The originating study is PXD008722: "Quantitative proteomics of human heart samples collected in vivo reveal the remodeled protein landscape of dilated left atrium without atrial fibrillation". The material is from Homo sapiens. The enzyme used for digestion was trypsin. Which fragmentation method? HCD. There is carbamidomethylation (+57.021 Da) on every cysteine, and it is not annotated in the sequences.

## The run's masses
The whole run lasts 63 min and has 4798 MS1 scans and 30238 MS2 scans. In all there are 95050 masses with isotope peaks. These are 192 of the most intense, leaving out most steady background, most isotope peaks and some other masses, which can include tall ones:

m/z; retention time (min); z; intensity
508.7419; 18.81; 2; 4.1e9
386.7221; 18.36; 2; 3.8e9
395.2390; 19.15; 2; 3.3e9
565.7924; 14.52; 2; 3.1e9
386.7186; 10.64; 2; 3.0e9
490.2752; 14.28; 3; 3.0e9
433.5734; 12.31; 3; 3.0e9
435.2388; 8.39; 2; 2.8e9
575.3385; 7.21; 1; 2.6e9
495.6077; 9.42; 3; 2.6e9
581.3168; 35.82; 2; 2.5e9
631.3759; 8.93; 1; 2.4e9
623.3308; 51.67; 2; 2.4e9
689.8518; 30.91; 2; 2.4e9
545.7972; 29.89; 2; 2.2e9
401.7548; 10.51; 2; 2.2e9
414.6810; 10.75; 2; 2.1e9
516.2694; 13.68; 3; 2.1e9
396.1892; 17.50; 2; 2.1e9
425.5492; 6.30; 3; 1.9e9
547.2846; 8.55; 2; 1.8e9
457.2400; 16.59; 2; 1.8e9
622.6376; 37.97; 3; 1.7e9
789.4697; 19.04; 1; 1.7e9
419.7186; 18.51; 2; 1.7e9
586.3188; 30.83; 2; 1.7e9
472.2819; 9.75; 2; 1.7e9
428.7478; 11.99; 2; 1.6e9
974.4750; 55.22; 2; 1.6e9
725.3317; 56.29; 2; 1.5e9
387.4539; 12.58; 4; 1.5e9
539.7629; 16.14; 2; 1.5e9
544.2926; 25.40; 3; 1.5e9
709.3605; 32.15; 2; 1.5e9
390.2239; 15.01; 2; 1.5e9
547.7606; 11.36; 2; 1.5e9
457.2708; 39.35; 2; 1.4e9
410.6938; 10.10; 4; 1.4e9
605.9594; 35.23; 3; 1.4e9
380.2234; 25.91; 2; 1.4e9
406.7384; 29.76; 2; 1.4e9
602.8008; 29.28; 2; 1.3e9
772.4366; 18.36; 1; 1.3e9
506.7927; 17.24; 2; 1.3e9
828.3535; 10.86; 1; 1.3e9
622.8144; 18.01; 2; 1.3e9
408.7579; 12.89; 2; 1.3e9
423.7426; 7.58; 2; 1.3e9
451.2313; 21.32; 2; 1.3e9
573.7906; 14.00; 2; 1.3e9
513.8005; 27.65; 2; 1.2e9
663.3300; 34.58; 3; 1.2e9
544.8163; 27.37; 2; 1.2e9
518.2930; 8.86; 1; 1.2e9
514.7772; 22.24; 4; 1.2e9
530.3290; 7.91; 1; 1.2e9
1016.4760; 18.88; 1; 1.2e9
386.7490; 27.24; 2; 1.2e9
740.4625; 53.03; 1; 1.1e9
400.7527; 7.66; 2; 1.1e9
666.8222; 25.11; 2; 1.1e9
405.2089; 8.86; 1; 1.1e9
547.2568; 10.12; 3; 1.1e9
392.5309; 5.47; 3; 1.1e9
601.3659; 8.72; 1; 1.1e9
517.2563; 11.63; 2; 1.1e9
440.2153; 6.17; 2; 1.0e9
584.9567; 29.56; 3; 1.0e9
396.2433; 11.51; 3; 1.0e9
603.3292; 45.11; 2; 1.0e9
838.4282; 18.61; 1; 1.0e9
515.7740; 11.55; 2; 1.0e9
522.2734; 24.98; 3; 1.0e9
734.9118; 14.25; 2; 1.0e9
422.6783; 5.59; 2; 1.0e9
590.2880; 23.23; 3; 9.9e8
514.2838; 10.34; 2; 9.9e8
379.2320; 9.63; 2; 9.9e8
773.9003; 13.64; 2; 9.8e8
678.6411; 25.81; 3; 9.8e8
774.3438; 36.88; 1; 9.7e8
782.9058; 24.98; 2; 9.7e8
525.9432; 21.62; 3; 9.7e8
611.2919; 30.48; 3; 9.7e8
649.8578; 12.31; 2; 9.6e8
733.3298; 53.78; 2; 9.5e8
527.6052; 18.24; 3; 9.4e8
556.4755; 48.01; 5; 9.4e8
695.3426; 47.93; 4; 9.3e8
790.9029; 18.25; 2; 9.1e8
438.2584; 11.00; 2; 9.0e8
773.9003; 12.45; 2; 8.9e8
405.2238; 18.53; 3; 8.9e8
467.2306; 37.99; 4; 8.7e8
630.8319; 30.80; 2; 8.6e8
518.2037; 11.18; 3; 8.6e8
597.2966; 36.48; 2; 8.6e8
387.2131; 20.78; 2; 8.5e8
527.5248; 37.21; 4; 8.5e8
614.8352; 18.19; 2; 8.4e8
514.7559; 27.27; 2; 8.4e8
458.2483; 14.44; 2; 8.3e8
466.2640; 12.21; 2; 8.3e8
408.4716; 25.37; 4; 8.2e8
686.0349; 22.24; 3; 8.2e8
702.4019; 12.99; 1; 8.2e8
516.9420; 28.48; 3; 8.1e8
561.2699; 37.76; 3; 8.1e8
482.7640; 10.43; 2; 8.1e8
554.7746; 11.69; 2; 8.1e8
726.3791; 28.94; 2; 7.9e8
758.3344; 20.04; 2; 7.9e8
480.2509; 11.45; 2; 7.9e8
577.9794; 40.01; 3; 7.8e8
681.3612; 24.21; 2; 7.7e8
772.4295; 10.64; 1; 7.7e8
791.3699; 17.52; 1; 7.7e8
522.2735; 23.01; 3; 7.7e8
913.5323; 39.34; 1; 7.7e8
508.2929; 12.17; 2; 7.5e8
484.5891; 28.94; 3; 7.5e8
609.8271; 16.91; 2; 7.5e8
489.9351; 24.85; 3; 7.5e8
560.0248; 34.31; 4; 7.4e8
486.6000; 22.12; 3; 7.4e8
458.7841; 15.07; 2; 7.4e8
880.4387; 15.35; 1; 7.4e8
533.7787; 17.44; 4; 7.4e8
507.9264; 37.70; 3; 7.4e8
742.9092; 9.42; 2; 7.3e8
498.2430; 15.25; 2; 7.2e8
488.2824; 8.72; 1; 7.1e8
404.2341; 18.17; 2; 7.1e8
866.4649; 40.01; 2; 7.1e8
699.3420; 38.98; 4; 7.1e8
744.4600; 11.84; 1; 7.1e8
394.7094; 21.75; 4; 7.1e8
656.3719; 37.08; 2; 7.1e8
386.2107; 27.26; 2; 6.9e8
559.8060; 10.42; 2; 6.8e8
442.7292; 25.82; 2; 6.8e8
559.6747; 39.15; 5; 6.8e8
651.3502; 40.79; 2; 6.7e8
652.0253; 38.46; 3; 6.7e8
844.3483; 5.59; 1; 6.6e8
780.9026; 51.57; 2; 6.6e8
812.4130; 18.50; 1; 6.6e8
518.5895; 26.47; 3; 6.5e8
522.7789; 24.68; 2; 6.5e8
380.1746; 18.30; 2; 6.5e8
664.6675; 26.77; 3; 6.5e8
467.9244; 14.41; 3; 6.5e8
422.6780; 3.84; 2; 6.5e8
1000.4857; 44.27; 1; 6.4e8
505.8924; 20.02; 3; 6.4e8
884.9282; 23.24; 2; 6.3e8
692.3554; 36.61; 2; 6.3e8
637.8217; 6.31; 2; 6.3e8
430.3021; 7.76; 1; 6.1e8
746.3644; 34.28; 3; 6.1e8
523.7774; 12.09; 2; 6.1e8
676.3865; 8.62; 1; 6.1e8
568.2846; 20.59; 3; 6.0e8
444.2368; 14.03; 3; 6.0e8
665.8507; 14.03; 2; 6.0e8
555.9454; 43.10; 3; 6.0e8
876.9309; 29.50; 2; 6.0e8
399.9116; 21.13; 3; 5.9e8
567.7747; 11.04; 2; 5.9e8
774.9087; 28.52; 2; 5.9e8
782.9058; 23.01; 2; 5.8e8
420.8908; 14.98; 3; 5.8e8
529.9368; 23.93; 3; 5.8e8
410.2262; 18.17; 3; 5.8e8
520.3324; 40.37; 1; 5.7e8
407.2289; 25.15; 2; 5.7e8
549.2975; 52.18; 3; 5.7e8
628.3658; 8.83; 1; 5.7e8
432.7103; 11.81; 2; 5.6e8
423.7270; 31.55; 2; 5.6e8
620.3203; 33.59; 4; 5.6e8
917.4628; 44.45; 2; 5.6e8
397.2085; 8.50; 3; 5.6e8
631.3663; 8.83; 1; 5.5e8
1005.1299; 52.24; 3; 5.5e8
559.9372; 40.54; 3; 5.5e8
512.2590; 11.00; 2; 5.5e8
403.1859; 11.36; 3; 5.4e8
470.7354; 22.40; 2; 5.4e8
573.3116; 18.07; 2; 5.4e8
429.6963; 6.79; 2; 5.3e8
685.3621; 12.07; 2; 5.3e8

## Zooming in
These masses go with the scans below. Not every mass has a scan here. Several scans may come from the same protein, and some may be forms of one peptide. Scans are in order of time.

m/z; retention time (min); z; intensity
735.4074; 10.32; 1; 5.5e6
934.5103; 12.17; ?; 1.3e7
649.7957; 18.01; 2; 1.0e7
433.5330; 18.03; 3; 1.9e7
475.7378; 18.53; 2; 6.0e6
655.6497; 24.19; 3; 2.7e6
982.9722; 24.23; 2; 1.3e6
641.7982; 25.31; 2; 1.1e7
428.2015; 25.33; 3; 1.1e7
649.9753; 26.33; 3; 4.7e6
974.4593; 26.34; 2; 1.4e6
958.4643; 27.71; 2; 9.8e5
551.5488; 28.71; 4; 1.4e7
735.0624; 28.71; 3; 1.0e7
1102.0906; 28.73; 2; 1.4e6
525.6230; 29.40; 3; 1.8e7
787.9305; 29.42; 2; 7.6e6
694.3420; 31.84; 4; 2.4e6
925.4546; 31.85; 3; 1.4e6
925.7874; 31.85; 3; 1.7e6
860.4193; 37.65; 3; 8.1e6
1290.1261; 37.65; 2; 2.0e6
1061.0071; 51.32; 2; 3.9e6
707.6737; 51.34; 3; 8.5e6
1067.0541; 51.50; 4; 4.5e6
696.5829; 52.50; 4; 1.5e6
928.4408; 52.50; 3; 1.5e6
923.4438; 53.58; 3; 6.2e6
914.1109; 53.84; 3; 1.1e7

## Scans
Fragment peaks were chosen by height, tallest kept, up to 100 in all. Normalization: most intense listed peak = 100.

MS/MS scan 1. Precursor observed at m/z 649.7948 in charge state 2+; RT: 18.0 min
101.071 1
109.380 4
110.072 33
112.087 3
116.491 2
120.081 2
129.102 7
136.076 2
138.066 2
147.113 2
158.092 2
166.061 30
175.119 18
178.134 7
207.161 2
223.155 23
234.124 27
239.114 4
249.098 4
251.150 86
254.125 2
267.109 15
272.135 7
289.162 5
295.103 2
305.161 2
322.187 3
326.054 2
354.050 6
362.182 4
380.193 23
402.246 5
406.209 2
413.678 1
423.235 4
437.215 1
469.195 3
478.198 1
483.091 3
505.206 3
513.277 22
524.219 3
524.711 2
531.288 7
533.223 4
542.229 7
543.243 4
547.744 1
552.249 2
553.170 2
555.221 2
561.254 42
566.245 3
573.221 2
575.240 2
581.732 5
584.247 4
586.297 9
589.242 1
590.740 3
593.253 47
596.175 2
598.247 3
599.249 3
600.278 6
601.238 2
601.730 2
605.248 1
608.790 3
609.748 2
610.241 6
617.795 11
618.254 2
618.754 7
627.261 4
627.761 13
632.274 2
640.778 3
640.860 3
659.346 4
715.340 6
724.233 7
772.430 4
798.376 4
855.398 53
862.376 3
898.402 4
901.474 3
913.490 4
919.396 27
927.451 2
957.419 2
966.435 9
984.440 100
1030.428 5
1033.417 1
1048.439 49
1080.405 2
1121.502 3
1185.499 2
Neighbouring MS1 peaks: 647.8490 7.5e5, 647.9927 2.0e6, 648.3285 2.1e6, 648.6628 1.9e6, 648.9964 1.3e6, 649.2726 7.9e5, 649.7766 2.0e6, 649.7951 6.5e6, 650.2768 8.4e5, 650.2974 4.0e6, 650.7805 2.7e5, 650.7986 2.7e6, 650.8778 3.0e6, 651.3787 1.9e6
Interpreted peaks:
110.072	imm(H)
112.087	imm(R-NH3)
120.081	imm(F)
136.076	imm(Y)
158.092	y1-NH3
175.119	y1
223.155	a2
239.114	int(HE-CO)
249.098	int(HE-H2O)
251.150	b2
267.109	int(HE)
305.161	y2-NH3
322.187	y2
362.182	b3-H2O
380.193	b3
406.209	y3-NH3
423.235	y3
437.215	b4
561.254	y9-CH4SO++
584.247	b5
586.297	y4
593.253	y9++
617.795	parent-CH4SO++
715.340	y5
798.376	y6-CH4SO
855.398	y7-CH4SO
862.376	y6
919.396	y7
984.440	y8-CH4SO
1030.428	y8-H2O
1048.439	y8
1121.502	y9-CH4SO
1185.499	y9
Leading candidate: LHEGM[Oxidation]EYTFR
Certainty: high
Runners-up: nothing close

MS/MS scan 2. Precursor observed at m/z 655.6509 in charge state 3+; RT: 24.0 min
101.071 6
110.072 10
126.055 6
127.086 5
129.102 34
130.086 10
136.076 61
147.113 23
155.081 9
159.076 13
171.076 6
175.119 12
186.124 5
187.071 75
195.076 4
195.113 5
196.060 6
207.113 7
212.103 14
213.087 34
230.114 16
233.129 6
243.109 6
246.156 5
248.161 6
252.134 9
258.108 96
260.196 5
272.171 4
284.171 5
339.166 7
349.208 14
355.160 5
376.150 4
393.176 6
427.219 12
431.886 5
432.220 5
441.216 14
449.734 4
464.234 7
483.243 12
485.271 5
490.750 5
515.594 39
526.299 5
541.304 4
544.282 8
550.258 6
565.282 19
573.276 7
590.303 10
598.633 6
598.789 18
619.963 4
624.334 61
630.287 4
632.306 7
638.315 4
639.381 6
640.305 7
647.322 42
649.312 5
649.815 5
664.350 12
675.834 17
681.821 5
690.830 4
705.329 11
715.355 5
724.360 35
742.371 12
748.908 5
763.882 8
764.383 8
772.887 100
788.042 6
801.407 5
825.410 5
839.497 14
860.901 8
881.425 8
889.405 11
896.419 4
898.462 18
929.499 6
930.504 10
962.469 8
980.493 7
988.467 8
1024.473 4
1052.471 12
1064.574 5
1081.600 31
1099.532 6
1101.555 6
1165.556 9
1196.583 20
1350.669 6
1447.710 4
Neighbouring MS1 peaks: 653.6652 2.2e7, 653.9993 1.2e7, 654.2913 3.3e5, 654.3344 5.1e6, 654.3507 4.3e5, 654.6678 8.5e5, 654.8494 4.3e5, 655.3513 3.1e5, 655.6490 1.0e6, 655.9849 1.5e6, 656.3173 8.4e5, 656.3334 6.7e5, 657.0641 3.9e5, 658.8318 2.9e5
Interpreted peaks:
110.072	imm(H)
127.086	int(PG-CO)
129.102	y1-H2O
130.086	y1-NH3
136.076	imm(Y)
147.113	y1
155.081	int(PG)
159.076	a2
187.071	b2
195.113	int(PP)
212.103	int(NP)
230.114	a3
248.161	y2
252.134	int(PPG)
258.108	b3
339.166	int(GPPS)
349.208	y3
441.216	y8-NH3++
449.734	y8++
464.234	y4
550.258	int(PHVTD)
565.282	y5
638.315	y12-H2O++
647.322	y12++
664.350	y6
675.834	y13++
715.355	y14-H2O++
724.360	y14++
763.882	y15-H2O++
764.383	y15-H2O++ isotope
772.887	y15++
801.407	y7
898.462	y8
1099.532	y10
1196.583	y11
1350.669	y13
1447.710	y14
Leading candidate: DAAYPPGPPSNPHVTDTTK
Certainty: high
Runners-up: nothing close

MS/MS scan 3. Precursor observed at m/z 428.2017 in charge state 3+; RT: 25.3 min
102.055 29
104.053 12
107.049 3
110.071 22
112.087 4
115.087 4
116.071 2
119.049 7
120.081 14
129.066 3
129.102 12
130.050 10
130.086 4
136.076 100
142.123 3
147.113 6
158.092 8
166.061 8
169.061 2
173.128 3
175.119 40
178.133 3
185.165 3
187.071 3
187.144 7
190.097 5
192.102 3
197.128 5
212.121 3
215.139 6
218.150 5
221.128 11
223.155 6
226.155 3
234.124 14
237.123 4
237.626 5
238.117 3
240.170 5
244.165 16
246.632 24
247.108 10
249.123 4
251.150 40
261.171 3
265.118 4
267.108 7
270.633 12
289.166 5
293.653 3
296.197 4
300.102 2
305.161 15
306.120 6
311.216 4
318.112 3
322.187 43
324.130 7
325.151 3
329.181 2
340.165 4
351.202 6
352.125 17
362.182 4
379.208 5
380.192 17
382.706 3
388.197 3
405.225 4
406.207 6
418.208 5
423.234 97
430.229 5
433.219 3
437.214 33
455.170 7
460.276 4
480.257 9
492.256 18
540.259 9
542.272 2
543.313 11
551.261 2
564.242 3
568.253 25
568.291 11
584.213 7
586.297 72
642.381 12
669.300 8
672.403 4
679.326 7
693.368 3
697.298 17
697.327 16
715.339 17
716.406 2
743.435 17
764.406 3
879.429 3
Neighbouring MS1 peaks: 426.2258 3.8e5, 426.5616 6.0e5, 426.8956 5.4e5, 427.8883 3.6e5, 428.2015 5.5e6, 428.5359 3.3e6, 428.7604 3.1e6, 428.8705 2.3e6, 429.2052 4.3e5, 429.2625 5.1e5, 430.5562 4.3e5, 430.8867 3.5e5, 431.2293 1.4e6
Compared with scan 1, the neutral mass is about 15.99 Da lighter. Recurring here: scan 1's b2, b3, b4, y1, y2, y3, y4 and y5. Shifted by that mass: that scan's b5 to 568.253.
Interpreted peaks:
102.055	imm(E)
104.053	imm(M)
110.071	imm(H)
112.087	imm(R-NH3)
120.081	imm(F)
136.076	imm(Y)
158.092	y1-NH3
169.061	int(EG-H2O)
175.119	y1
187.071	int(EG)
212.121	y3++
221.128	int(TF-CO)
223.155	a2
237.123	int(YT-CO)
247.108	int(YT-H2O)
249.123	int(TF)
251.150	b2
265.118	int(YT)
267.108	int(HE)
293.653	y4++
300.102	int(EGM-H2O)
305.161	y2-NH3
306.120	int(HEG-H2O)
318.112	int(EGM)
322.187	y2
324.130	int(HEG)
362.182	b3-H2O
380.192	b3
405.225	y3-H2O
406.207	y3-NH3
423.234	y3
437.214	b4
455.170	int(HEGM)
540.259	a5
568.253	b5
568.291	y4-H2O
586.297	y4
669.300	a6
697.298	b6
697.327	y5-H2O
715.339	y5
Leading candidate: LHEGMEYTFR
Certainty: high
Runners-up: nothing close

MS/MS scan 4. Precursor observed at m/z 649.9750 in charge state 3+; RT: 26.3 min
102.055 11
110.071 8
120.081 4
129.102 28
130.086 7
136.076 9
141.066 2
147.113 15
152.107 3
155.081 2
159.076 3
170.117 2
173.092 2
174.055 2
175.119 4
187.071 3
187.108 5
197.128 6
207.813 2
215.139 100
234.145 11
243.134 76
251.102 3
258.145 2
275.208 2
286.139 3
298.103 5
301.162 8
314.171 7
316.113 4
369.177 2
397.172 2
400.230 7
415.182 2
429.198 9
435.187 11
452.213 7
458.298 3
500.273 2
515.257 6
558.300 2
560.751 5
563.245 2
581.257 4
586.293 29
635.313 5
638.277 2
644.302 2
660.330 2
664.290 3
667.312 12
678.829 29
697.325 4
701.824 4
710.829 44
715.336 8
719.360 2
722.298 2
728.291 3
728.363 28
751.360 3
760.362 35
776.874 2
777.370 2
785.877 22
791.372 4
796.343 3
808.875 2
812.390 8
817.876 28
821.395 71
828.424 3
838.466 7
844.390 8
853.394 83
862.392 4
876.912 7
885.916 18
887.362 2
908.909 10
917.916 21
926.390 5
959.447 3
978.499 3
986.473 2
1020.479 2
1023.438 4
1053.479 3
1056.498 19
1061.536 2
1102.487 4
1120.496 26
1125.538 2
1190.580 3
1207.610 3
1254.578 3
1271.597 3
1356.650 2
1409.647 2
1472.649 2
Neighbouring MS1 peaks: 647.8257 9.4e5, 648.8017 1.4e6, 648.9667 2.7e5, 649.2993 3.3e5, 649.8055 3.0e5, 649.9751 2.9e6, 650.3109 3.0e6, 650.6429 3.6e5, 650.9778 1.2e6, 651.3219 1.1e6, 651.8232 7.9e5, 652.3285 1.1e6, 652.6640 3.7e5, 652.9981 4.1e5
Interpreted peaks:
102.055	imm(E)
129.102	y1-H2O
130.086	y1-NH3
147.113	y1
159.076	int(AD-CO)
187.071	int(AD)
187.108	int(VS)
215.139	a2
234.145	y2
243.134	b2
286.139	int(ADV)
298.103	int(EAD-H2O)
301.162	int(SGR)
314.171	b3
316.113	int(EAD)
400.230	int(VSGR)
415.182	int(EADV)
429.198	b4
435.187	y3-NH3
452.213	y3
560.751	y9++
563.245	y4-H2O
581.257	y4
635.313	y11-CH4SO++
644.302	parent-NH3+++
664.290	y5-CH4SO
667.312	y11++
678.829	y12-CH4SO++
701.824	y12-H2O++
710.829	y12++
728.291	y5
728.363	y13-CH4SO++
751.360	y13-H2O++
760.362	y13++
785.877	y14-CH4SO++
808.875	y14-H2O++
817.876	y14++
821.395	y15-CH4SO++
828.424	b8
844.390	y15-H2O++
853.394	y15++
862.392	y7-CH4SO
885.916	y16-CH4SO++
908.909	y16-H2O++
917.916	y16++
926.390	y7
959.447	y8-CH4SO
1023.438	y8
1056.498	y9-CH4SO
1102.487	y9-H2O
1120.496	y9
1356.650	y12-CH4SO
Leading candidate: LEADVSGRPPPTM[Oxidation]EW[Dioxidation]SK
Certainty: fairly high
Runners-up: nothing close

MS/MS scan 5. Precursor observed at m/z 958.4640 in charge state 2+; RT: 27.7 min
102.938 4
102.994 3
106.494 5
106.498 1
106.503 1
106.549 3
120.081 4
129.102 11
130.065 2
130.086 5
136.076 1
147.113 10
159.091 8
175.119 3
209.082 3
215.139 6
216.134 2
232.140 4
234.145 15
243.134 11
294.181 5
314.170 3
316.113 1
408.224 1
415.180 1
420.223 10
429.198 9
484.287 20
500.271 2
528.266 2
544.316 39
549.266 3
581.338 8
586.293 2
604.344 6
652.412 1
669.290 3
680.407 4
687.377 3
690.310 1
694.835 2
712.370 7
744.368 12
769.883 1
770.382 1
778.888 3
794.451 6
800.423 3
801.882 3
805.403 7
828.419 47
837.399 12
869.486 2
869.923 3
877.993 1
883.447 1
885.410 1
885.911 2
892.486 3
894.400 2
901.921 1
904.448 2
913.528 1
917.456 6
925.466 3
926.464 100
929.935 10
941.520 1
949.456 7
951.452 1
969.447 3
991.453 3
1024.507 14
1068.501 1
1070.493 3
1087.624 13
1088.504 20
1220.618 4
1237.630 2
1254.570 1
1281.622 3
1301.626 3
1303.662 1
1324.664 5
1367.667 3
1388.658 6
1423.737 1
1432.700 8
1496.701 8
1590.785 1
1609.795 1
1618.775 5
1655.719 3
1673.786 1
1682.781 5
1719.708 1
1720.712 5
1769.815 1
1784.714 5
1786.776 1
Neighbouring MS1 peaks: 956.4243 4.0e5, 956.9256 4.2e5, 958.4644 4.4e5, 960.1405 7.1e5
Relative to scan 4, the neutral mass is about 31.99 Da lighter. Shared peaks include that scan's b2, b3, b4, b8, y1 and y2. Moved by the same mass: scan 4's y3 to 420.223, y4 to 549.266, y7 to 894.400, y8 to 991.453, y9 to 1088.504.
Interpreted peaks:
129.102	y1-H2O
130.086	y1-NH3
147.113	y1
159.091	imm(W)
215.139	a2
216.134	y2-H2O
234.145	y2
243.134	b2
314.170	b3
316.113	int(EAD)
415.180	int(EADV)
420.223	y3
429.198	b4
500.271	a5
528.266	b5
549.266	y4
669.290	int(PPPTM[Oxidation]E)
694.835	y12++
712.370	y13-CH4SO++
744.368	y13++
769.883	y14-CH4SO++
770.382	y14-CH4SO++ isotope
800.423	a8
801.882	y14++
805.403	y15-CH4SO++
828.419	b8
837.399	y15++
869.923	y16-CH4SO++
885.410	b16++
885.911	b16++ isotope
894.400	y7
901.921	y16++
925.466	b9
926.464	parent-CH4SO++
949.456	parent-H2O++
991.453	y8
1024.507	y9-CH4SO
1070.493	y9-H2O
1088.504	y9
1220.618	b12
1237.630	y11-CH4SO
1301.626	y11
1303.662	b13-CH4SO
1324.664	y12-CH4SO
1367.667	b13
1388.658	y12
1423.737	y13-CH4SO
1432.700	b14-CH4SO
1496.701	b14
1609.795	y15-CH4SO
1618.775	b15-CH4SO
1673.786	y15
1682.781	b15
1769.815	b16
Leading candidate: LEADVSGRPPPTM[Oxidation]EWSK
Certainty: high
Runners-up: nothing close

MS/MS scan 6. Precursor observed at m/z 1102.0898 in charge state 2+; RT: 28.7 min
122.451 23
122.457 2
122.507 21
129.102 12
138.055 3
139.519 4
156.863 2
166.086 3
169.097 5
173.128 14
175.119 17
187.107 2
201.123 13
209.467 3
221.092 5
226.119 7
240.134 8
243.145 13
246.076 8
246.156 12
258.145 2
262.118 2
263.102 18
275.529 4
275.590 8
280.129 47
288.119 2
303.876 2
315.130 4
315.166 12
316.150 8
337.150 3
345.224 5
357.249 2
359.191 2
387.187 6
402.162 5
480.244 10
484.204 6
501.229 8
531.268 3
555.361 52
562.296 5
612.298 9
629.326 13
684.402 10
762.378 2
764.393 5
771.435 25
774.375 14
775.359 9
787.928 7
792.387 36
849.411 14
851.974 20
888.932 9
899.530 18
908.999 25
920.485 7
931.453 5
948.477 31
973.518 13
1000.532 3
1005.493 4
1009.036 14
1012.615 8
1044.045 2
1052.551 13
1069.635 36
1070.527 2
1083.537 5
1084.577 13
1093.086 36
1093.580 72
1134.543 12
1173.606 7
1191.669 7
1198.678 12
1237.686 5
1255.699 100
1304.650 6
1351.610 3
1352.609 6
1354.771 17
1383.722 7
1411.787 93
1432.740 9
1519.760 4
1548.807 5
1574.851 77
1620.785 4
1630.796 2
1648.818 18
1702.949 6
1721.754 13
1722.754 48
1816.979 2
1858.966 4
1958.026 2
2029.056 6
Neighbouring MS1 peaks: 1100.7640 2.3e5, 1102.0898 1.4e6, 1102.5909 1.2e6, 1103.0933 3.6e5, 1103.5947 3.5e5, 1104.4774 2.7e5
Interpreted peaks:
169.097	b2-H2O
175.119	y1
187.107	b2
221.092	int(YG)
240.134	b3-H2O
243.145	int(NK)
246.156	y2
258.145	b3
288.119	int(SAE)
315.130	int(AEN)
345.224	y3
359.191	a4
387.187	b4
402.162	int(SAEN)
484.204	b5-NH3
501.229	b5
555.361	y5
612.298	b6-NH3
629.326	b6
684.402	y6
764.393	a7
771.435	y7
774.375	b7-H2O
775.359	b7-NH3
787.928	y15++
792.387	b7
849.411	b8
851.974	y16++
899.530	y8
908.999	y17++
920.485	a9
931.453	b9-NH3
948.477	b9
973.518	y18++
1000.532	y19-NH3++
1005.493	b10
1009.036	y19++
1012.615	y9
1044.045	y20-NH3++
1052.551	y20++
1069.635	y10
1093.086	parent-H2O++
1093.580	parent-NH3++
1134.543	b11
1198.678	y11
1237.686	y12-H2O
1255.699	y12
1304.650	b13
1354.771	y13
1411.787	y14
1432.740	b14
1519.760	b15
1574.851	y15
1630.796	b16-H2O
1648.818	b16
1702.949	y16
1816.979	y17
1858.966	b18
1958.026	b19
2029.056	b20
Leading candidate: VSAENKYGVGEGLKSEPIVAR
Certainty: high
Runners-up: nothing close

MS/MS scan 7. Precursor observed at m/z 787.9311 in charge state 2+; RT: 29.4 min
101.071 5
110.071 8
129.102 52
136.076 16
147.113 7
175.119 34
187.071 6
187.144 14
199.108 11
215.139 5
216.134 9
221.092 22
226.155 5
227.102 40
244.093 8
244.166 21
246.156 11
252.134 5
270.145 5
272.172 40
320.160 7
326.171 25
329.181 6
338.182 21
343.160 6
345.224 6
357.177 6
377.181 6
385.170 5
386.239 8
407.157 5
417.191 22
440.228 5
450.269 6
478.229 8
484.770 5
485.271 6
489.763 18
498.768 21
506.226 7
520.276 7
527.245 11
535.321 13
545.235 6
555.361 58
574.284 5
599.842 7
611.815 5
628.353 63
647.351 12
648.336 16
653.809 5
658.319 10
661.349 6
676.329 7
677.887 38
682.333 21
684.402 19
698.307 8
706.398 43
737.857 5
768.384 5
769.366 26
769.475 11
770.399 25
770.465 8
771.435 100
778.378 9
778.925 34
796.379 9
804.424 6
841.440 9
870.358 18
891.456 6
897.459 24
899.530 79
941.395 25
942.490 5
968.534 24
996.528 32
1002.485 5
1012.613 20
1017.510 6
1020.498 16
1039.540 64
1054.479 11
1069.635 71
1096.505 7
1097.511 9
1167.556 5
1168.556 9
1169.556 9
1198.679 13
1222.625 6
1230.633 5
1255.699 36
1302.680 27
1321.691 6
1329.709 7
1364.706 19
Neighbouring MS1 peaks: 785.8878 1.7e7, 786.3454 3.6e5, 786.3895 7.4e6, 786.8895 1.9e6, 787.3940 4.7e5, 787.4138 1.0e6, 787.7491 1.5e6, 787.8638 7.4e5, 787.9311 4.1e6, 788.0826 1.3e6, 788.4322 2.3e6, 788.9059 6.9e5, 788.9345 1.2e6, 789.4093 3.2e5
Relative to scan 6, the neutral mass is about 628.32 Da lighter. The peaks in common include that scan's y5, y6, y7, y8, y9, y10, y11 and y12. Moved by the same mass: that scan's b8 to 221.092 (b2 here), b9 to 320.160 (b3 here), b10 to 377.181 (b4 here), b11 to 506.226 (b5 here), b13 to 676.329 (b7 here).
Interpreted peaks:
136.076	imm(Y)
175.119	y1
187.071	int(GE)
199.108	int(EP-CO)
216.134	int(KS)
221.092	b2
227.102	int(EP)
244.093	int(GEG)
246.156	y2
320.160	b3
343.160	int(GVGE)
345.224	y3
357.177	int(GEGL)
377.181	b4
386.239	int(GLKS)
450.269	y8++
478.229	a5
506.226	b5
535.321	y10++
545.235	b6-H2O
555.361	y5
599.842	y11++
628.353	y12++
648.336	a7
658.319	b7-H2O
676.329	b7
677.887	y13++
684.402	y6
706.398	y14++
771.435	y7
778.925	parent-H2O++
804.424	b8
891.456	b9
899.530	y8
1002.485	b10-H2O
1012.613	y9
1020.498	b10
1069.635	y10
1198.679	y11
1230.633	b12
1255.699	y12
1329.709	b13
Leading candidate: YGVGEGLKSEPIVAR
Certainty: high
Runners-up: nothing close

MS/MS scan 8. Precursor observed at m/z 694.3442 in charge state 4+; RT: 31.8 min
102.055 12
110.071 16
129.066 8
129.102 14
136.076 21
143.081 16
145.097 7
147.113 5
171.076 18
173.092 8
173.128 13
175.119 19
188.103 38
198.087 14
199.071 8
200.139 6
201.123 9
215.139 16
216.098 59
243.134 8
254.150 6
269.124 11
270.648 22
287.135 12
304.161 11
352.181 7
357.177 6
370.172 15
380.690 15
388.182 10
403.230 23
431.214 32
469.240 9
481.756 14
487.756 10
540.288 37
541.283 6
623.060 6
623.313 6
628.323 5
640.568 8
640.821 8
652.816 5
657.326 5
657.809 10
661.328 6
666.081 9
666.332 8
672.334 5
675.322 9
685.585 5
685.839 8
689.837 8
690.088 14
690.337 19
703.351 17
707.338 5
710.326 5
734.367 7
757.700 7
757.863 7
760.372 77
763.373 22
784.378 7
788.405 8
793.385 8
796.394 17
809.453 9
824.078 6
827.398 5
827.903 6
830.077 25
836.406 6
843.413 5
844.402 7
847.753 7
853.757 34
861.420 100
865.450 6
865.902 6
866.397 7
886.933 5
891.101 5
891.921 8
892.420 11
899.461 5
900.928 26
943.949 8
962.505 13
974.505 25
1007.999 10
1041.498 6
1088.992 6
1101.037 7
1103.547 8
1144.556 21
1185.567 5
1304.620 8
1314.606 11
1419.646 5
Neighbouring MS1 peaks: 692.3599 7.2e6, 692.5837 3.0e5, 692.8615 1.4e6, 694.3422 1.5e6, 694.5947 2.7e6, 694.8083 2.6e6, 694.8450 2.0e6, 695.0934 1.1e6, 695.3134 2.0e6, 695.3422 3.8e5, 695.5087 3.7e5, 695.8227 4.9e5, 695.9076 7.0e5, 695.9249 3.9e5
Interpreted peaks:
102.055	imm(E)
110.071	imm(H)
136.076	imm(Y)
145.097	int(TA-CO)
173.092	int(TA)
173.128	int(TV-CO)
175.119	y1
188.103	a2
198.087	b2-H2O
199.071	b2-NH3
201.123	int(TV)
215.139	int(IT)
216.098	b2
243.134	int(EI)
269.124	b3-H2O
270.648	y4++
287.135	b3
304.161	y2
352.181	y5++
370.172	b4-H2O
380.690	y6++
388.182	b4
403.230	y3
431.214	y7++
469.240	b5-H2O
487.756	y8++
540.288	y4
640.568	y23++++
640.821	y23++++ isotope
652.816	y12++
672.334	b19+++
689.837	parent-H2O++++
690.088	parent-NH3++++
690.337	parent-NH3++++ isotope
703.351	y5
710.326	y13++
734.367	y19+++
763.373	y20+++
784.378	b15-NH3++
796.394	y21+++
827.398	b16-H2O++
827.903	b16-H2O++ isotope
830.077	y22+++
836.406	b16++
843.413	y7-H2O
844.402	y7-NH3
853.757	y23+++
861.420	y7
865.902	y16++
866.397	y16++ isotope
891.921	b17-H2O++
892.420	b17-NH3++
900.928	b17++
943.949	y17++
974.505	y8
1007.999	b19++
1101.037	y19++
1103.547	y9
1144.556	y20++
1185.567	y21-NH3++
1304.620	y12
1419.646	y13
Leading candidate: NTATVSWKRPVDDGGSEITGYHVER
Certainty: high
Runners-up: nothing close

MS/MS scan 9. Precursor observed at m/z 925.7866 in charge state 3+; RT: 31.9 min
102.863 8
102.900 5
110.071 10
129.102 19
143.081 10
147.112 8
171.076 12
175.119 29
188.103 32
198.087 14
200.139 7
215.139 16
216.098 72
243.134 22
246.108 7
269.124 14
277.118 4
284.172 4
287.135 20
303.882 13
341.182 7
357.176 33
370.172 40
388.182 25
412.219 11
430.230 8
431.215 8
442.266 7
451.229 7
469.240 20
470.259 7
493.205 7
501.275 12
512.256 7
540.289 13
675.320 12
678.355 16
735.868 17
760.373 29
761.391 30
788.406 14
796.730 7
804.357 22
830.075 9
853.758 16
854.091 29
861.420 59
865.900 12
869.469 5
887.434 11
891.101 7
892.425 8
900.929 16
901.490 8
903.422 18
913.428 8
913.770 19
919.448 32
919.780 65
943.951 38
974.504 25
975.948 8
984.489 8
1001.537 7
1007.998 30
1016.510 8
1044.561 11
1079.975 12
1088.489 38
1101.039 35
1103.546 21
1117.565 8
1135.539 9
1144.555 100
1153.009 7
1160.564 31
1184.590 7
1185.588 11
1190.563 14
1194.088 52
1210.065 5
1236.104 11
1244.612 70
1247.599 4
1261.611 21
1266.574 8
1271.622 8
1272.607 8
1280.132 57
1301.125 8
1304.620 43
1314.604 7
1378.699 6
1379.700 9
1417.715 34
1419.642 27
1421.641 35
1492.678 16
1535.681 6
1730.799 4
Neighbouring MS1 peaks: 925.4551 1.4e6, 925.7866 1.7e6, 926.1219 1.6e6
Interpreted peaks:
110.071	imm(H)
175.119	y1
188.103	a2
198.087	b2-H2O
215.139	int(IT)
216.098	b2
243.134	int(EI)
269.124	b3-H2O
287.135	b3
370.172	b4-H2O
388.182	b4
431.215	y7++
469.240	b5-H2O
540.289	y4
678.355	b12++
735.868	b13++
830.075	y22+++
853.758	y23+++
854.091	y23+++ isotope
861.420	y7
865.900	y16++
887.434	y24+++
900.929	b17++
919.448	parent-H2O+++
919.780	parent-NH3+++
943.951	y17++
974.504	y8
1007.998	b19++
1044.561	b9
1101.039	y19++
1103.546	y9
1144.555	y20++
1194.088	y21++
1236.104	b23++
1244.612	y22++
1247.599	y11
1271.622	y23-NH3++
1280.132	y23++
1304.620	y12
1419.642	y13
1730.799	y16
Leading candidate: NTATVSWKRPVDDGGSEITGYHVER picked at isotope +1
Certainty: high
Runners-up: nothing close

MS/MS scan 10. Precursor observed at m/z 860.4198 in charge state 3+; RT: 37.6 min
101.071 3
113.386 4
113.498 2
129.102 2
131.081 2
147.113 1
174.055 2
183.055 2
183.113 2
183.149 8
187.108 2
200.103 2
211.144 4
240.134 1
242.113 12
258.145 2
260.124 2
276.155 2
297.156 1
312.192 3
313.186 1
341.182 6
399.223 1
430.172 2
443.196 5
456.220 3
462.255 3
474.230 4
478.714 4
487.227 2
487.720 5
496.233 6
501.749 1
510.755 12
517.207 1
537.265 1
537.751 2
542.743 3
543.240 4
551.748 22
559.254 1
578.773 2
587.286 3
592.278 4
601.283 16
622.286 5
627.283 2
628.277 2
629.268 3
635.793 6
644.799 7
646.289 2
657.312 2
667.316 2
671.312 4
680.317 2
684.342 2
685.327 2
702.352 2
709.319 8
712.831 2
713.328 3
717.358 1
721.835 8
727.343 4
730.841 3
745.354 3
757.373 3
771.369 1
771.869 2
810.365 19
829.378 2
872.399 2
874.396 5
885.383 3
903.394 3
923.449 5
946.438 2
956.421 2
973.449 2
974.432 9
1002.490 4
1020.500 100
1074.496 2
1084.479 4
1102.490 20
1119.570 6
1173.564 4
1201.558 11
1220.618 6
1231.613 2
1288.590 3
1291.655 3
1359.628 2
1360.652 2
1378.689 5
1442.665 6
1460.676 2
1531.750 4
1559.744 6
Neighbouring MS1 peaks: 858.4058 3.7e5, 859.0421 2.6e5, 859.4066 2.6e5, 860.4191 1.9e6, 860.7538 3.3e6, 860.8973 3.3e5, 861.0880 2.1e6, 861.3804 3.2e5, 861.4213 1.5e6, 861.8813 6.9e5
Interpreted peaks:
101.071	imm(Q)
129.102	y1-H2O
147.113	y1
183.149	int(PI-CO)
187.108	int(VS)
200.103	int(AQ)
211.144	int(PI)
242.113	int(SAT-H2O)
258.145	y2-H2O
260.124	int(SAT)
276.155	y2
312.192	int(PIT)
399.223	int(PITS)
430.172	int(PNW[Dioxidation])
443.196	b7-H2O++
456.220	b4-H2O
462.255	y4
474.230	b4
478.714	b8-H2O++
487.720	b8++
501.749	y9-H2O++
510.755	y9++
542.743	b9-H2O++
543.240	b9-NH3++
551.748	b9++
559.254	int(PITSC)
592.278	b10-H2O++
601.283	b10++
622.286	y5
629.268	int(PNW[Dioxidation]AQ)
635.793	b11-H2O++
644.799	b11++
646.289	int(PITSCS)
667.316	b6-H2O
671.312	b12-H2O++
680.317	b12++
685.327	b6
709.319	y6
721.835	b13-H2O++
730.841	b13++
771.369	b14-H2O++
771.869	b14-NH3++
810.365	y7
885.383	b7-H2O
903.394	b7
923.449	y8
946.438	a8
956.421	b8-H2O
974.432	b8
1002.490	y9-H2O
1020.500	y9
1074.496	a9
1084.479	b9-H2O
1102.490	b9
1119.570	y10
1173.564	a10
1201.558	b10
1220.618	y11
1288.590	b11
1291.655	y12
1359.628	b12
1378.689	y13
1442.665	b13-H2O
1460.676	b13
1531.750	a14
1559.744	b14
Leading candidate: ETSRPNW[Dioxidation]AQVSATVPITSCSVEK
Certainty: fairly high
Runners-up: nothing close

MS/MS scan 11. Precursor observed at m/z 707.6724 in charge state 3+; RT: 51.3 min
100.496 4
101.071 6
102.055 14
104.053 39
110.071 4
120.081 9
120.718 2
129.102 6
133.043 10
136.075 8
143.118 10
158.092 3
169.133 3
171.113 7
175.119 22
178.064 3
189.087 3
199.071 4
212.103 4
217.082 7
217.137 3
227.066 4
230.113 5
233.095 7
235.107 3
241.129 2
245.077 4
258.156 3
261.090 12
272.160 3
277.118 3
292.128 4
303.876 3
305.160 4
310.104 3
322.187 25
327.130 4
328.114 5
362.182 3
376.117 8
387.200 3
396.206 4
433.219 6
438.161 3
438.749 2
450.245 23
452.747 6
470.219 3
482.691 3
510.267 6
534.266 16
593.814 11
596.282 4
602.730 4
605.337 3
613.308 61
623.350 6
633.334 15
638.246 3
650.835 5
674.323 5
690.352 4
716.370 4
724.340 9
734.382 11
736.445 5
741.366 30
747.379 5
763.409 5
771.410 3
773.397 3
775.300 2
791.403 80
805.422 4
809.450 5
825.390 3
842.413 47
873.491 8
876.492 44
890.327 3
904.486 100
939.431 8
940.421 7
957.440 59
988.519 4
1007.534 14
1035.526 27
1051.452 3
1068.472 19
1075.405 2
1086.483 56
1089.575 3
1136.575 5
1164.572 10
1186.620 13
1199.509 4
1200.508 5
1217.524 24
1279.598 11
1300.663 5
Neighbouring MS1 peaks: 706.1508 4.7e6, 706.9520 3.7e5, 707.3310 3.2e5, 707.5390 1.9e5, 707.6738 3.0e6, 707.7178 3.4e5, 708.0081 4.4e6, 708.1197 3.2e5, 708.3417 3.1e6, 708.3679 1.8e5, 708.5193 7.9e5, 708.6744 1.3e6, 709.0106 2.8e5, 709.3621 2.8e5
Interpreted peaks:
101.071	imm(Q)
102.055	imm(E)
104.053	imm(M)
120.081	imm(F)
136.075	imm(Y)
143.118	int(GL-CO)
158.092	y1-NH3
171.113	int(GL)
175.119	y1
189.087	int(DT-CO)
199.071	int(DT-H2O)
212.103	int(TQ-H2O)
217.082	int(DT)
227.066	int(ED-H2O)
230.113	int(TQ)
233.095	int(ME-CO)
241.129	b2-NH3
245.077	int(ED)
258.156	b2
261.090	int(ME)
272.160	int(TGL)
277.118	int(FE)
292.128	int(QY)
305.160	y2-NH3
322.187	y2
376.117	int(MED)
387.200	b7-H2O++
396.206	b7++
433.219	y3-NH3
450.245	y3
452.747	b8++
470.219	y7-H2O++
534.266	b4
596.282	y4-NH3
605.337	a5
613.308	y4
633.334	b5
716.370	b6-H2O
724.340	y5-NH3
734.382	b6
741.366	y5
763.409	a7
773.397	b7-H2O
791.403	b7
825.390	y6-NH3
842.413	y6
876.492	a8
904.486	b8
939.431	y7-H2O
940.421	y7-NH3
957.440	y7
1007.534	a9
1035.526	b9
1068.472	y8-H2O
1086.483	y8
1136.575	a10
1164.572	b10
1199.509	y9-H2O
1200.508	y9-NH3
1217.524	y9
1279.598	b11
Leading candidate: TRFEVTGLMEDTQYQFR
Certainty: high
Runners-up: nothing close

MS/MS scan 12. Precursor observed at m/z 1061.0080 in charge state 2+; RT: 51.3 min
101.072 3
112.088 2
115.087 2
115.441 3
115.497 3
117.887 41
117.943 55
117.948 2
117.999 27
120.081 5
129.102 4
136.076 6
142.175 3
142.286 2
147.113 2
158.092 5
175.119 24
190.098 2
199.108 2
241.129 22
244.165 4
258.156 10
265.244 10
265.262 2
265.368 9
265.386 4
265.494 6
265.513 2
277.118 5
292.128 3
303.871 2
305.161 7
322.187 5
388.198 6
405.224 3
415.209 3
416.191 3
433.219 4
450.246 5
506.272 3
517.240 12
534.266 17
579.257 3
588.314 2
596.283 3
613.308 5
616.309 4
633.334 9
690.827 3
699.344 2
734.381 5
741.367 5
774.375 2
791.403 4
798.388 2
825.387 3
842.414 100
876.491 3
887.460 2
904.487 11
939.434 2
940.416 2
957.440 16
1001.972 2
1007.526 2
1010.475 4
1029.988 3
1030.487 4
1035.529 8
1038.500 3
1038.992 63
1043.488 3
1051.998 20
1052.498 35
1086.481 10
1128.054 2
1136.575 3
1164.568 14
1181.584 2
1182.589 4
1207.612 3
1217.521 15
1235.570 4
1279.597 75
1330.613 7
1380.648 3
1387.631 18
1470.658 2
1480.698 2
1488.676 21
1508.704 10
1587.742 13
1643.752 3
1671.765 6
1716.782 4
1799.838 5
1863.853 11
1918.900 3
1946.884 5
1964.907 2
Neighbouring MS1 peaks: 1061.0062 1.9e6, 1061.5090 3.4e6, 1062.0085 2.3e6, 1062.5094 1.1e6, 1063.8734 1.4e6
Same neutral mass as scan 11, in a different charge state and at about the same time. Shared peaks include scan 11's y2, y3, y4, y5, y6, y7, y8 and y9.
Interpreted peaks:
101.072	imm(Q)
112.088	imm(R-NH3)
120.081	imm(F)
136.076	imm(Y)
158.092	y1-NH3
175.119	y1
241.129	b2-NH3
258.156	b2
277.118	int(FE)
292.128	int(QY)
305.161	y2-NH3
322.187	y2
388.198	b3-NH3
405.224	b3
433.219	y3-NH3
450.246	y3
506.272	a4
517.240	b4-NH3
534.266	b4
596.283	y4-NH3
613.308	y4
616.309	b5-NH3
633.334	b5
690.827	b12++
734.381	b6
741.367	y5
774.375	b7-NH3
791.403	b7
825.387	y6-NH3
842.414	y6
876.491	a8
887.460	b8-NH3
904.487	b8
939.434	y7-H2O
940.416	y7-NH3
957.440	y7
1001.972	y16-NH3++
1007.526	a9
1010.475	y16++
1035.529	b9
1051.998	parent-H2O++
1052.498	parent-NH3++
1086.481	y8
1136.575	a10
1164.568	b10
1217.521	y9
1279.597	b11
1330.613	y10
1380.648	b12
1387.631	y11
1470.658	y12-H2O
1480.698	a13
1488.676	y12
1508.704	b13
1587.742	y13
1671.765	b14
1716.782	y14
1799.838	b15
1863.853	y15
1918.900	a16
1946.884	b16
Leading candidate: TRFEVTGLMEDTQYQFR
Certainty: high
Runners-up: nothing close

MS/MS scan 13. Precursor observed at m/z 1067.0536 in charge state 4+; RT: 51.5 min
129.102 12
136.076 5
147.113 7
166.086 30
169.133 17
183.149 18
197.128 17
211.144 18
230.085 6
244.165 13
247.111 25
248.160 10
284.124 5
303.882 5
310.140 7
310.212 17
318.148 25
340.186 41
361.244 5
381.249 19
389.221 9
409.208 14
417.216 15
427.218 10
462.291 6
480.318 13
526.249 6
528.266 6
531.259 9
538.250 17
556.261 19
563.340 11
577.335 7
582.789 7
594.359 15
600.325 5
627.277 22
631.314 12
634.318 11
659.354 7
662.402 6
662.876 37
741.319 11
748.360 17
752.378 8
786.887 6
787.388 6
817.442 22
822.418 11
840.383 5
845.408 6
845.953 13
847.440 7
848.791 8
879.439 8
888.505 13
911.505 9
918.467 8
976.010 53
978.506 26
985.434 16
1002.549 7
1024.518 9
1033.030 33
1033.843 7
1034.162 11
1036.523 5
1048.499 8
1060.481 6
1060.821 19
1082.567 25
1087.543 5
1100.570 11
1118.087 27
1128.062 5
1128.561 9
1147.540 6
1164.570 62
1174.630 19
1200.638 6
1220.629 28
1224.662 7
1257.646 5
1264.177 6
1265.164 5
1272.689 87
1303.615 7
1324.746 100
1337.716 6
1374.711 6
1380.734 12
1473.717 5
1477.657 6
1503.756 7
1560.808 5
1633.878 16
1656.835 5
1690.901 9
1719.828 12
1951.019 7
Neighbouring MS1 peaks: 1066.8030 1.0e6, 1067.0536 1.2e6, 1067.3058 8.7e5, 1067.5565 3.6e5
Interpreted peaks:
129.102	y1-H2O
136.076	imm(Y)
147.113	y1
169.133	int(PV-CO)
183.149	int(PL-CO)
197.128	int(PV)
211.144	int(PL)
247.111	b2
248.160	y2
284.124	int(GEP)
310.140	int(PPD)
310.212	int(PVL)
318.148	b3
340.186	int(EPL)
361.244	y3
381.249	int(PVLA)
389.221	a4
417.216	b4
427.218	int(PLES)
462.291	y4
480.318	int(PVLAV)
528.266	int(PEVTT)
531.259	b5
556.261	int(PLESE)
563.340	y5
582.789	b11++
594.359	int(PVLAVN)
627.277	int(PYGPPD)
631.314	b12++
659.354	b6
662.402	y6
662.876	y12++
752.378	b14++
786.887	b15-H2O++
787.388	b15-NH3++
817.442	y15++
822.418	b7
845.953	y16++
848.791	y24+++
879.439	b8
888.505	y8
976.010	y18++
978.506	b9
1002.549	y9
1024.518	y19-NH3++
1033.030	y19++
1082.567	y20++
1100.570	b11-CH4SO
1118.087	y21++
1147.540	b11-NH3
1164.570	b11
1174.630	y22++
1264.177	y24-NH3++
1272.689	y24++
1324.746	y12
1374.711	b13
1380.734	y26++
1503.756	b14
1633.878	y15
1690.901	y16
1719.828	b16
1951.019	y18
Leading candidate: VM[Oxidation]AVNKYGVGEPLESEPVLAVNPYGPPDPPKNPEVTTITK picked at isotope +2
Certainty: high
Runners-up: nothing close

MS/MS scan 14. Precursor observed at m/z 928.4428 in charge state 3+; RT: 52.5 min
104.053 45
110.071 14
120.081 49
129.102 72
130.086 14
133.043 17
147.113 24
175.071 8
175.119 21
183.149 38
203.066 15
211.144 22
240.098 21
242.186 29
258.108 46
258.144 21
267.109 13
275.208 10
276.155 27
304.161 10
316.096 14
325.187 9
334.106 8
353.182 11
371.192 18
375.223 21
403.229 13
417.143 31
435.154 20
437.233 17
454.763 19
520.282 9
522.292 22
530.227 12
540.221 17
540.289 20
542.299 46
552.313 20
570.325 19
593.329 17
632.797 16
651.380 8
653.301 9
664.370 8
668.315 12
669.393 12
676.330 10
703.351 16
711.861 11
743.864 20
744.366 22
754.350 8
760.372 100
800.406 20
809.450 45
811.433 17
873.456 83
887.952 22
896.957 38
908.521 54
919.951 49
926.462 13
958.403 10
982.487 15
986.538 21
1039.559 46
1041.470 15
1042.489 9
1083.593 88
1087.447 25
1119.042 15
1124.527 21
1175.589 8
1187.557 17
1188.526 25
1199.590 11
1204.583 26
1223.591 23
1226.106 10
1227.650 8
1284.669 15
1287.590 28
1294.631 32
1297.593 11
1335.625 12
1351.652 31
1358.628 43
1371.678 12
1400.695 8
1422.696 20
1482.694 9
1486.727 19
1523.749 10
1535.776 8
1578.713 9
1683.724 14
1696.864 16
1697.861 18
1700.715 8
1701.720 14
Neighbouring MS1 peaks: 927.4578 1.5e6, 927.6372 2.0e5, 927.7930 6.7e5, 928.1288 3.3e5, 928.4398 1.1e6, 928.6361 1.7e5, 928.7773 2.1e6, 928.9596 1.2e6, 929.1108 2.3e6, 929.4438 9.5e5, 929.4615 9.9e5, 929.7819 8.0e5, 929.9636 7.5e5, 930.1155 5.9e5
Interpreted peaks:
104.053	imm(M)
110.071	imm(H)
175.071	a2
175.119	y1
203.066	b2
304.161	y2
316.096	b3-H2O
334.106	b3
403.229	y3
417.143	b4-H2O
435.154	b4
437.233	y7++
530.227	b5-H2O
540.221	int(SWHE)
540.289	y4
542.299	y9++
703.351	y5
743.864	y14++
744.366	y14++ isotope
760.372	y6
800.406	y15++
873.456	y7
958.403	b8
986.538	y8
1083.593	y9
1087.447	b9
1227.650	y11
1284.669	y12
1297.593	b11
1486.727	y14
1696.864	y16
1697.861	y16 isotope
1700.715	b16
1701.720	b16 isotope
Leading candidate: DSMTISWHEPLSDGGSPILGYHVER
Certainty: high
Runners-up: nothing close
Probably co-isolated: EQLKAVM[Oxidation]DDFAAFVEK/2 at m/z 928.96, with y1 147.113, b2 258.108, y2 276.155, b3 371.192, y3 375.223, y4 522.292, b5 570.325, y5 593.329, y6 664.370, b6 669.393, y7 811.433, y8 926.462, y10 1188.526, y11 1287.590, b12 1335.625, y12 1358.628, b13 1482.694

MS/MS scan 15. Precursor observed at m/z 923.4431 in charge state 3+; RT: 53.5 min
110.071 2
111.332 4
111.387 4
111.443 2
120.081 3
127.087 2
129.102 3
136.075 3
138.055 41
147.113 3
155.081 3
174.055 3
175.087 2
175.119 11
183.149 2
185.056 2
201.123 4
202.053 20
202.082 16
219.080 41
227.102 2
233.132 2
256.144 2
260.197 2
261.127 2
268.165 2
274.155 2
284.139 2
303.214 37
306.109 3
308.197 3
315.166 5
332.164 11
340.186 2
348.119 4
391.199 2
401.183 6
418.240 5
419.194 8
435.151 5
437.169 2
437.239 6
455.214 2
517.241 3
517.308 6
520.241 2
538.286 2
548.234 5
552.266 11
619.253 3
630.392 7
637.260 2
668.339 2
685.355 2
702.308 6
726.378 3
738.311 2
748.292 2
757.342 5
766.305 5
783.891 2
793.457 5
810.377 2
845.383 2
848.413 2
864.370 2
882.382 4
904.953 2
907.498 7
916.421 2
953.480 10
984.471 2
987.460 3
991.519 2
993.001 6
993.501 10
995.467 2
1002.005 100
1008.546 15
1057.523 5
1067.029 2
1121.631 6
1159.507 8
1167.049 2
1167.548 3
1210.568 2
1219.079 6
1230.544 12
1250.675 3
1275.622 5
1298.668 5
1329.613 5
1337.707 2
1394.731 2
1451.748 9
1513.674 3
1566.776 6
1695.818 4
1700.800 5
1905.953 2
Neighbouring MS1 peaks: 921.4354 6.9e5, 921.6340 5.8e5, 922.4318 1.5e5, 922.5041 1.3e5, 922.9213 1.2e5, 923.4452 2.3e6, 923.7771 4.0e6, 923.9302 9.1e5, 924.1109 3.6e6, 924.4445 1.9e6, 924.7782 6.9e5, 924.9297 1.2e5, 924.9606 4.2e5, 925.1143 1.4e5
Interpreted peaks:
136.075	imm(Y)
155.081	b2-CH4SO
175.119	y1
201.123	int(LS)
202.082	int(GGS)
219.080	b2
227.102	int(EP)
233.132	int(M[Oxidation]L-CO)
261.127	int(M[Oxidation]L)
268.165	b3-CH4SO
303.214	y2
306.109	int(SW[Dioxidation])
308.197	int(PPL)
332.164	b3
340.186	int(PLE)
348.119	int(W[Dioxidation]E)
391.199	a4
401.183	b4-H2O
418.240	y3
419.194	b4
435.151	int(SW[Dioxidation]E)
437.239	int(EPPL)
455.214	int(PLED)
517.308	y4
548.234	int(LSW[Dioxidation]E)
552.266	int(PPLED)
619.253	b5-H2O
630.392	y5
637.260	b5
702.308	b6-CH4SO
726.378	y13++
738.311	a6
748.292	b6-H2O
766.305	b6
783.891	y14++
793.457	y6
848.413	y15++
904.953	y16++
907.498	y7
953.480	y17++
991.519	y8-NH3
993.001	y18-H2O++
993.501	y18-NH3++
1002.005	y18++
1008.546	y8
1057.523	y19-H2O++
1121.631	y9
1167.049	y20-NH3++
1167.548	y20-NH3++ isotope
1210.568	y21-NH3++
1219.079	y21++
1250.675	y10
1275.622	y22++
1337.707	y11
1394.731	y12
1451.748	y13
1566.776	y14
1695.818	y15
1905.953	y17
Leading candidate: AM[Oxidation]LSW[Dioxidation]EPPLEDGGSEITNYIVDKR
Certainty: fairly high
Runners-up: nothing close

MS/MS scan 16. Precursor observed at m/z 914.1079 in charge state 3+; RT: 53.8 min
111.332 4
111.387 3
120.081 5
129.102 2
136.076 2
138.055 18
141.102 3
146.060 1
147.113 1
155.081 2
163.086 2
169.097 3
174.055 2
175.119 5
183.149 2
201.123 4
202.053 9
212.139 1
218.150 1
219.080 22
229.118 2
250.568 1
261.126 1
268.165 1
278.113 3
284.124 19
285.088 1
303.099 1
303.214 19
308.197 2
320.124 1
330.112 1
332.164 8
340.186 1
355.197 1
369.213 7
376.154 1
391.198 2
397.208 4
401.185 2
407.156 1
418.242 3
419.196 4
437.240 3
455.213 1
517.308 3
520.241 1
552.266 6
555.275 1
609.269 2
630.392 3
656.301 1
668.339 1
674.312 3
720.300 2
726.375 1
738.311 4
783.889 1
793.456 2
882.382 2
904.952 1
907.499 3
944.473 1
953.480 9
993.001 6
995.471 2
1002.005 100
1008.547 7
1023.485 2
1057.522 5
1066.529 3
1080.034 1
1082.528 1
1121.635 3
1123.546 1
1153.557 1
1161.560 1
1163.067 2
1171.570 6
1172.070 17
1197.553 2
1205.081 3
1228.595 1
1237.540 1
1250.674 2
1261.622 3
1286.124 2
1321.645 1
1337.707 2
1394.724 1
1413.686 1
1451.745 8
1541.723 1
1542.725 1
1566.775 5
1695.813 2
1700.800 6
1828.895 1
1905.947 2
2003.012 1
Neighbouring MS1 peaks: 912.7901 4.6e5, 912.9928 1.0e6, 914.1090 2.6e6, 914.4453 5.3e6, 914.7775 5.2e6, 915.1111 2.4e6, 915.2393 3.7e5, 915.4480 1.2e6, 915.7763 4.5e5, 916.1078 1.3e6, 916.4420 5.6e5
Relative to scan 15, this peptide measures about 28.01 Da lighter. Recurring here: that scan's y13++, y14, y14++, y15, y16++, y17, y17++ and y18++. Shifted by that mass, divided by the ion's charge: that scan's b5 to 609.269, b6 to 738.311, y21++ to 1205.081, y22++ to 1261.622.
Interpreted peaks:
136.076	imm(Y)
155.081	b2-CH4SO
175.119	y1
201.123	int(LS)
219.080	b2
261.126	int(M[Oxidation]L)
268.165	b3-CH4SO
278.113	int(SW[Trp->Kynurenin])
303.214	y2
308.197	int(PPL)
320.124	int(W[Trp->Kynurenin]E)
332.164	b3
340.186	int(PLE)
355.197	b4-CH4SO
391.198	a4
401.185	b4-H2O
407.156	int(SW[Trp->Kynurenin]E)
418.242	y3
419.196	b4
437.240	int(EPPL)
455.213	int(PLED)
517.308	y4
520.241	int(LSW[Trp->Kynurenin]E)
552.266	int(PPLED)
609.269	b5
630.392	y5
674.312	b6-CH4SO
720.300	b6-H2O
726.375	y13++
738.311	b6
783.889	y14++
793.456	y6
904.952	y16++
907.499	y7
944.473	y17-H2O++
953.480	y17++
993.001	y18-H2O++
1002.005	y18++
1008.547	y8
1057.522	y19-H2O++
1066.529	y19++
1121.635	y9
1161.560	y20++
1205.081	y21++
1250.674	y10
1261.622	y22++
1337.707	y11
1394.724	y12
1451.745	y13
1566.775	y14
1695.813	y15
1905.947	y17
2003.012	y18
Leading candidate: AM[Oxidation]LSW[Trp->Kynurenin]EPPLEDGGSEITNYIVDKR
Certainty: fairly high
Runners-up: nothing close

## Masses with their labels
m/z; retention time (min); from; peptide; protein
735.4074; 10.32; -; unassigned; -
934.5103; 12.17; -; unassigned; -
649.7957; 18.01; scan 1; LHEGM[Oxidation]EYTFR; TTN
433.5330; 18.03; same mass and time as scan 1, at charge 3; LHEGM[Oxidation]EYTFR; TTN
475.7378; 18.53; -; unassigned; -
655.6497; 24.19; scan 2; DAAYPPGPPSNPHVTDTTK; TTN
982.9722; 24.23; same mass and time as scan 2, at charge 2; DAAYPPGPPSNPHVTDTTK; TTN
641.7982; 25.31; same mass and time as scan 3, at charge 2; LHEGMEYTFR; TTN
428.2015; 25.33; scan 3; LHEGMEYTFR; TTN
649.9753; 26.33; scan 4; LEADVSGRPPPTM[Oxidation]EW[Dioxidation]SK; TTN
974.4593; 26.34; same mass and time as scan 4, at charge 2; LEADVSGRPPPTM[Oxidation]EW[Dioxidation]SK; TTN
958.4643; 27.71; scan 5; LEADVSGRPPPTM[Oxidation]EWSK; TTN
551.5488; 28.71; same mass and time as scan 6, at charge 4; VSAENKYGVGEGLKSEPIVAR; TTN
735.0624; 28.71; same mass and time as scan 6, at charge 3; VSAENKYGVGEGLKSEPIVAR; TTN
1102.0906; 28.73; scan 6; VSAENKYGVGEGLKSEPIVAR; TTN
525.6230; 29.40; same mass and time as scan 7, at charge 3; YGVGEGLKSEPIVAR; TTN
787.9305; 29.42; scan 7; YGVGEGLKSEPIVAR; TTN
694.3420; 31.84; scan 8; NTATVSWKRPVDDGGSEITGYHVER; TTN
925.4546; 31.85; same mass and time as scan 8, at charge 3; NTATVSWKRPVDDGGSEITGYHVER; TTN
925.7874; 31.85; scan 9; NTATVSWKRPVDDGGSEITGYHVER picked at isotope +1; TTN
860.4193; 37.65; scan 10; ETSRPNW[Dioxidation]AQVSATVPITSCSVEK; TTN
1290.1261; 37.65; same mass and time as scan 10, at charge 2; ETSRPNW[Dioxidation]AQVSATVPITSCSVEK; TTN
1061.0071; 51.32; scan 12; TRFEVTGLMEDTQYQFR; TTN
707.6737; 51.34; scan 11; TRFEVTGLMEDTQYQFR; TTN
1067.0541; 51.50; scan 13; VM[Oxidation]AVNKYGVGEPLESEPVLAVNPYGPPDPPKNPEVTTITK picked at isotope +2; TTN
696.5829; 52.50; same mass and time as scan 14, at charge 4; DSMTISWHEPLSDGGSPILGYHVER; TTN
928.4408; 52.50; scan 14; DSMTISWHEPLSDGGSPILGYHVER; TTN
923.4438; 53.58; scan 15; AM[Oxidation]LSW[Dioxidation]EPPLEDGGSEITNYIVDKR; TTN
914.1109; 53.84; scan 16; AM[Oxidation]LSW[Trp->Kynurenin]EPPLEDGGSEITNYIVDKR; TTN

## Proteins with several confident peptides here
- Scans 1, 2, 3, 4, 5, 6, 7, 8, 9, 10, 11, 12, 13, 14, 15 and 16: 11 peptides of Titin (TTN, Q8WZ42). These scans cover residues 20332-20378, 20574-20590, 21067-21097, 21513-21537, 21595-21613, 22200-22224, 22408-22424 and 22556-22595 of its 34350 residues.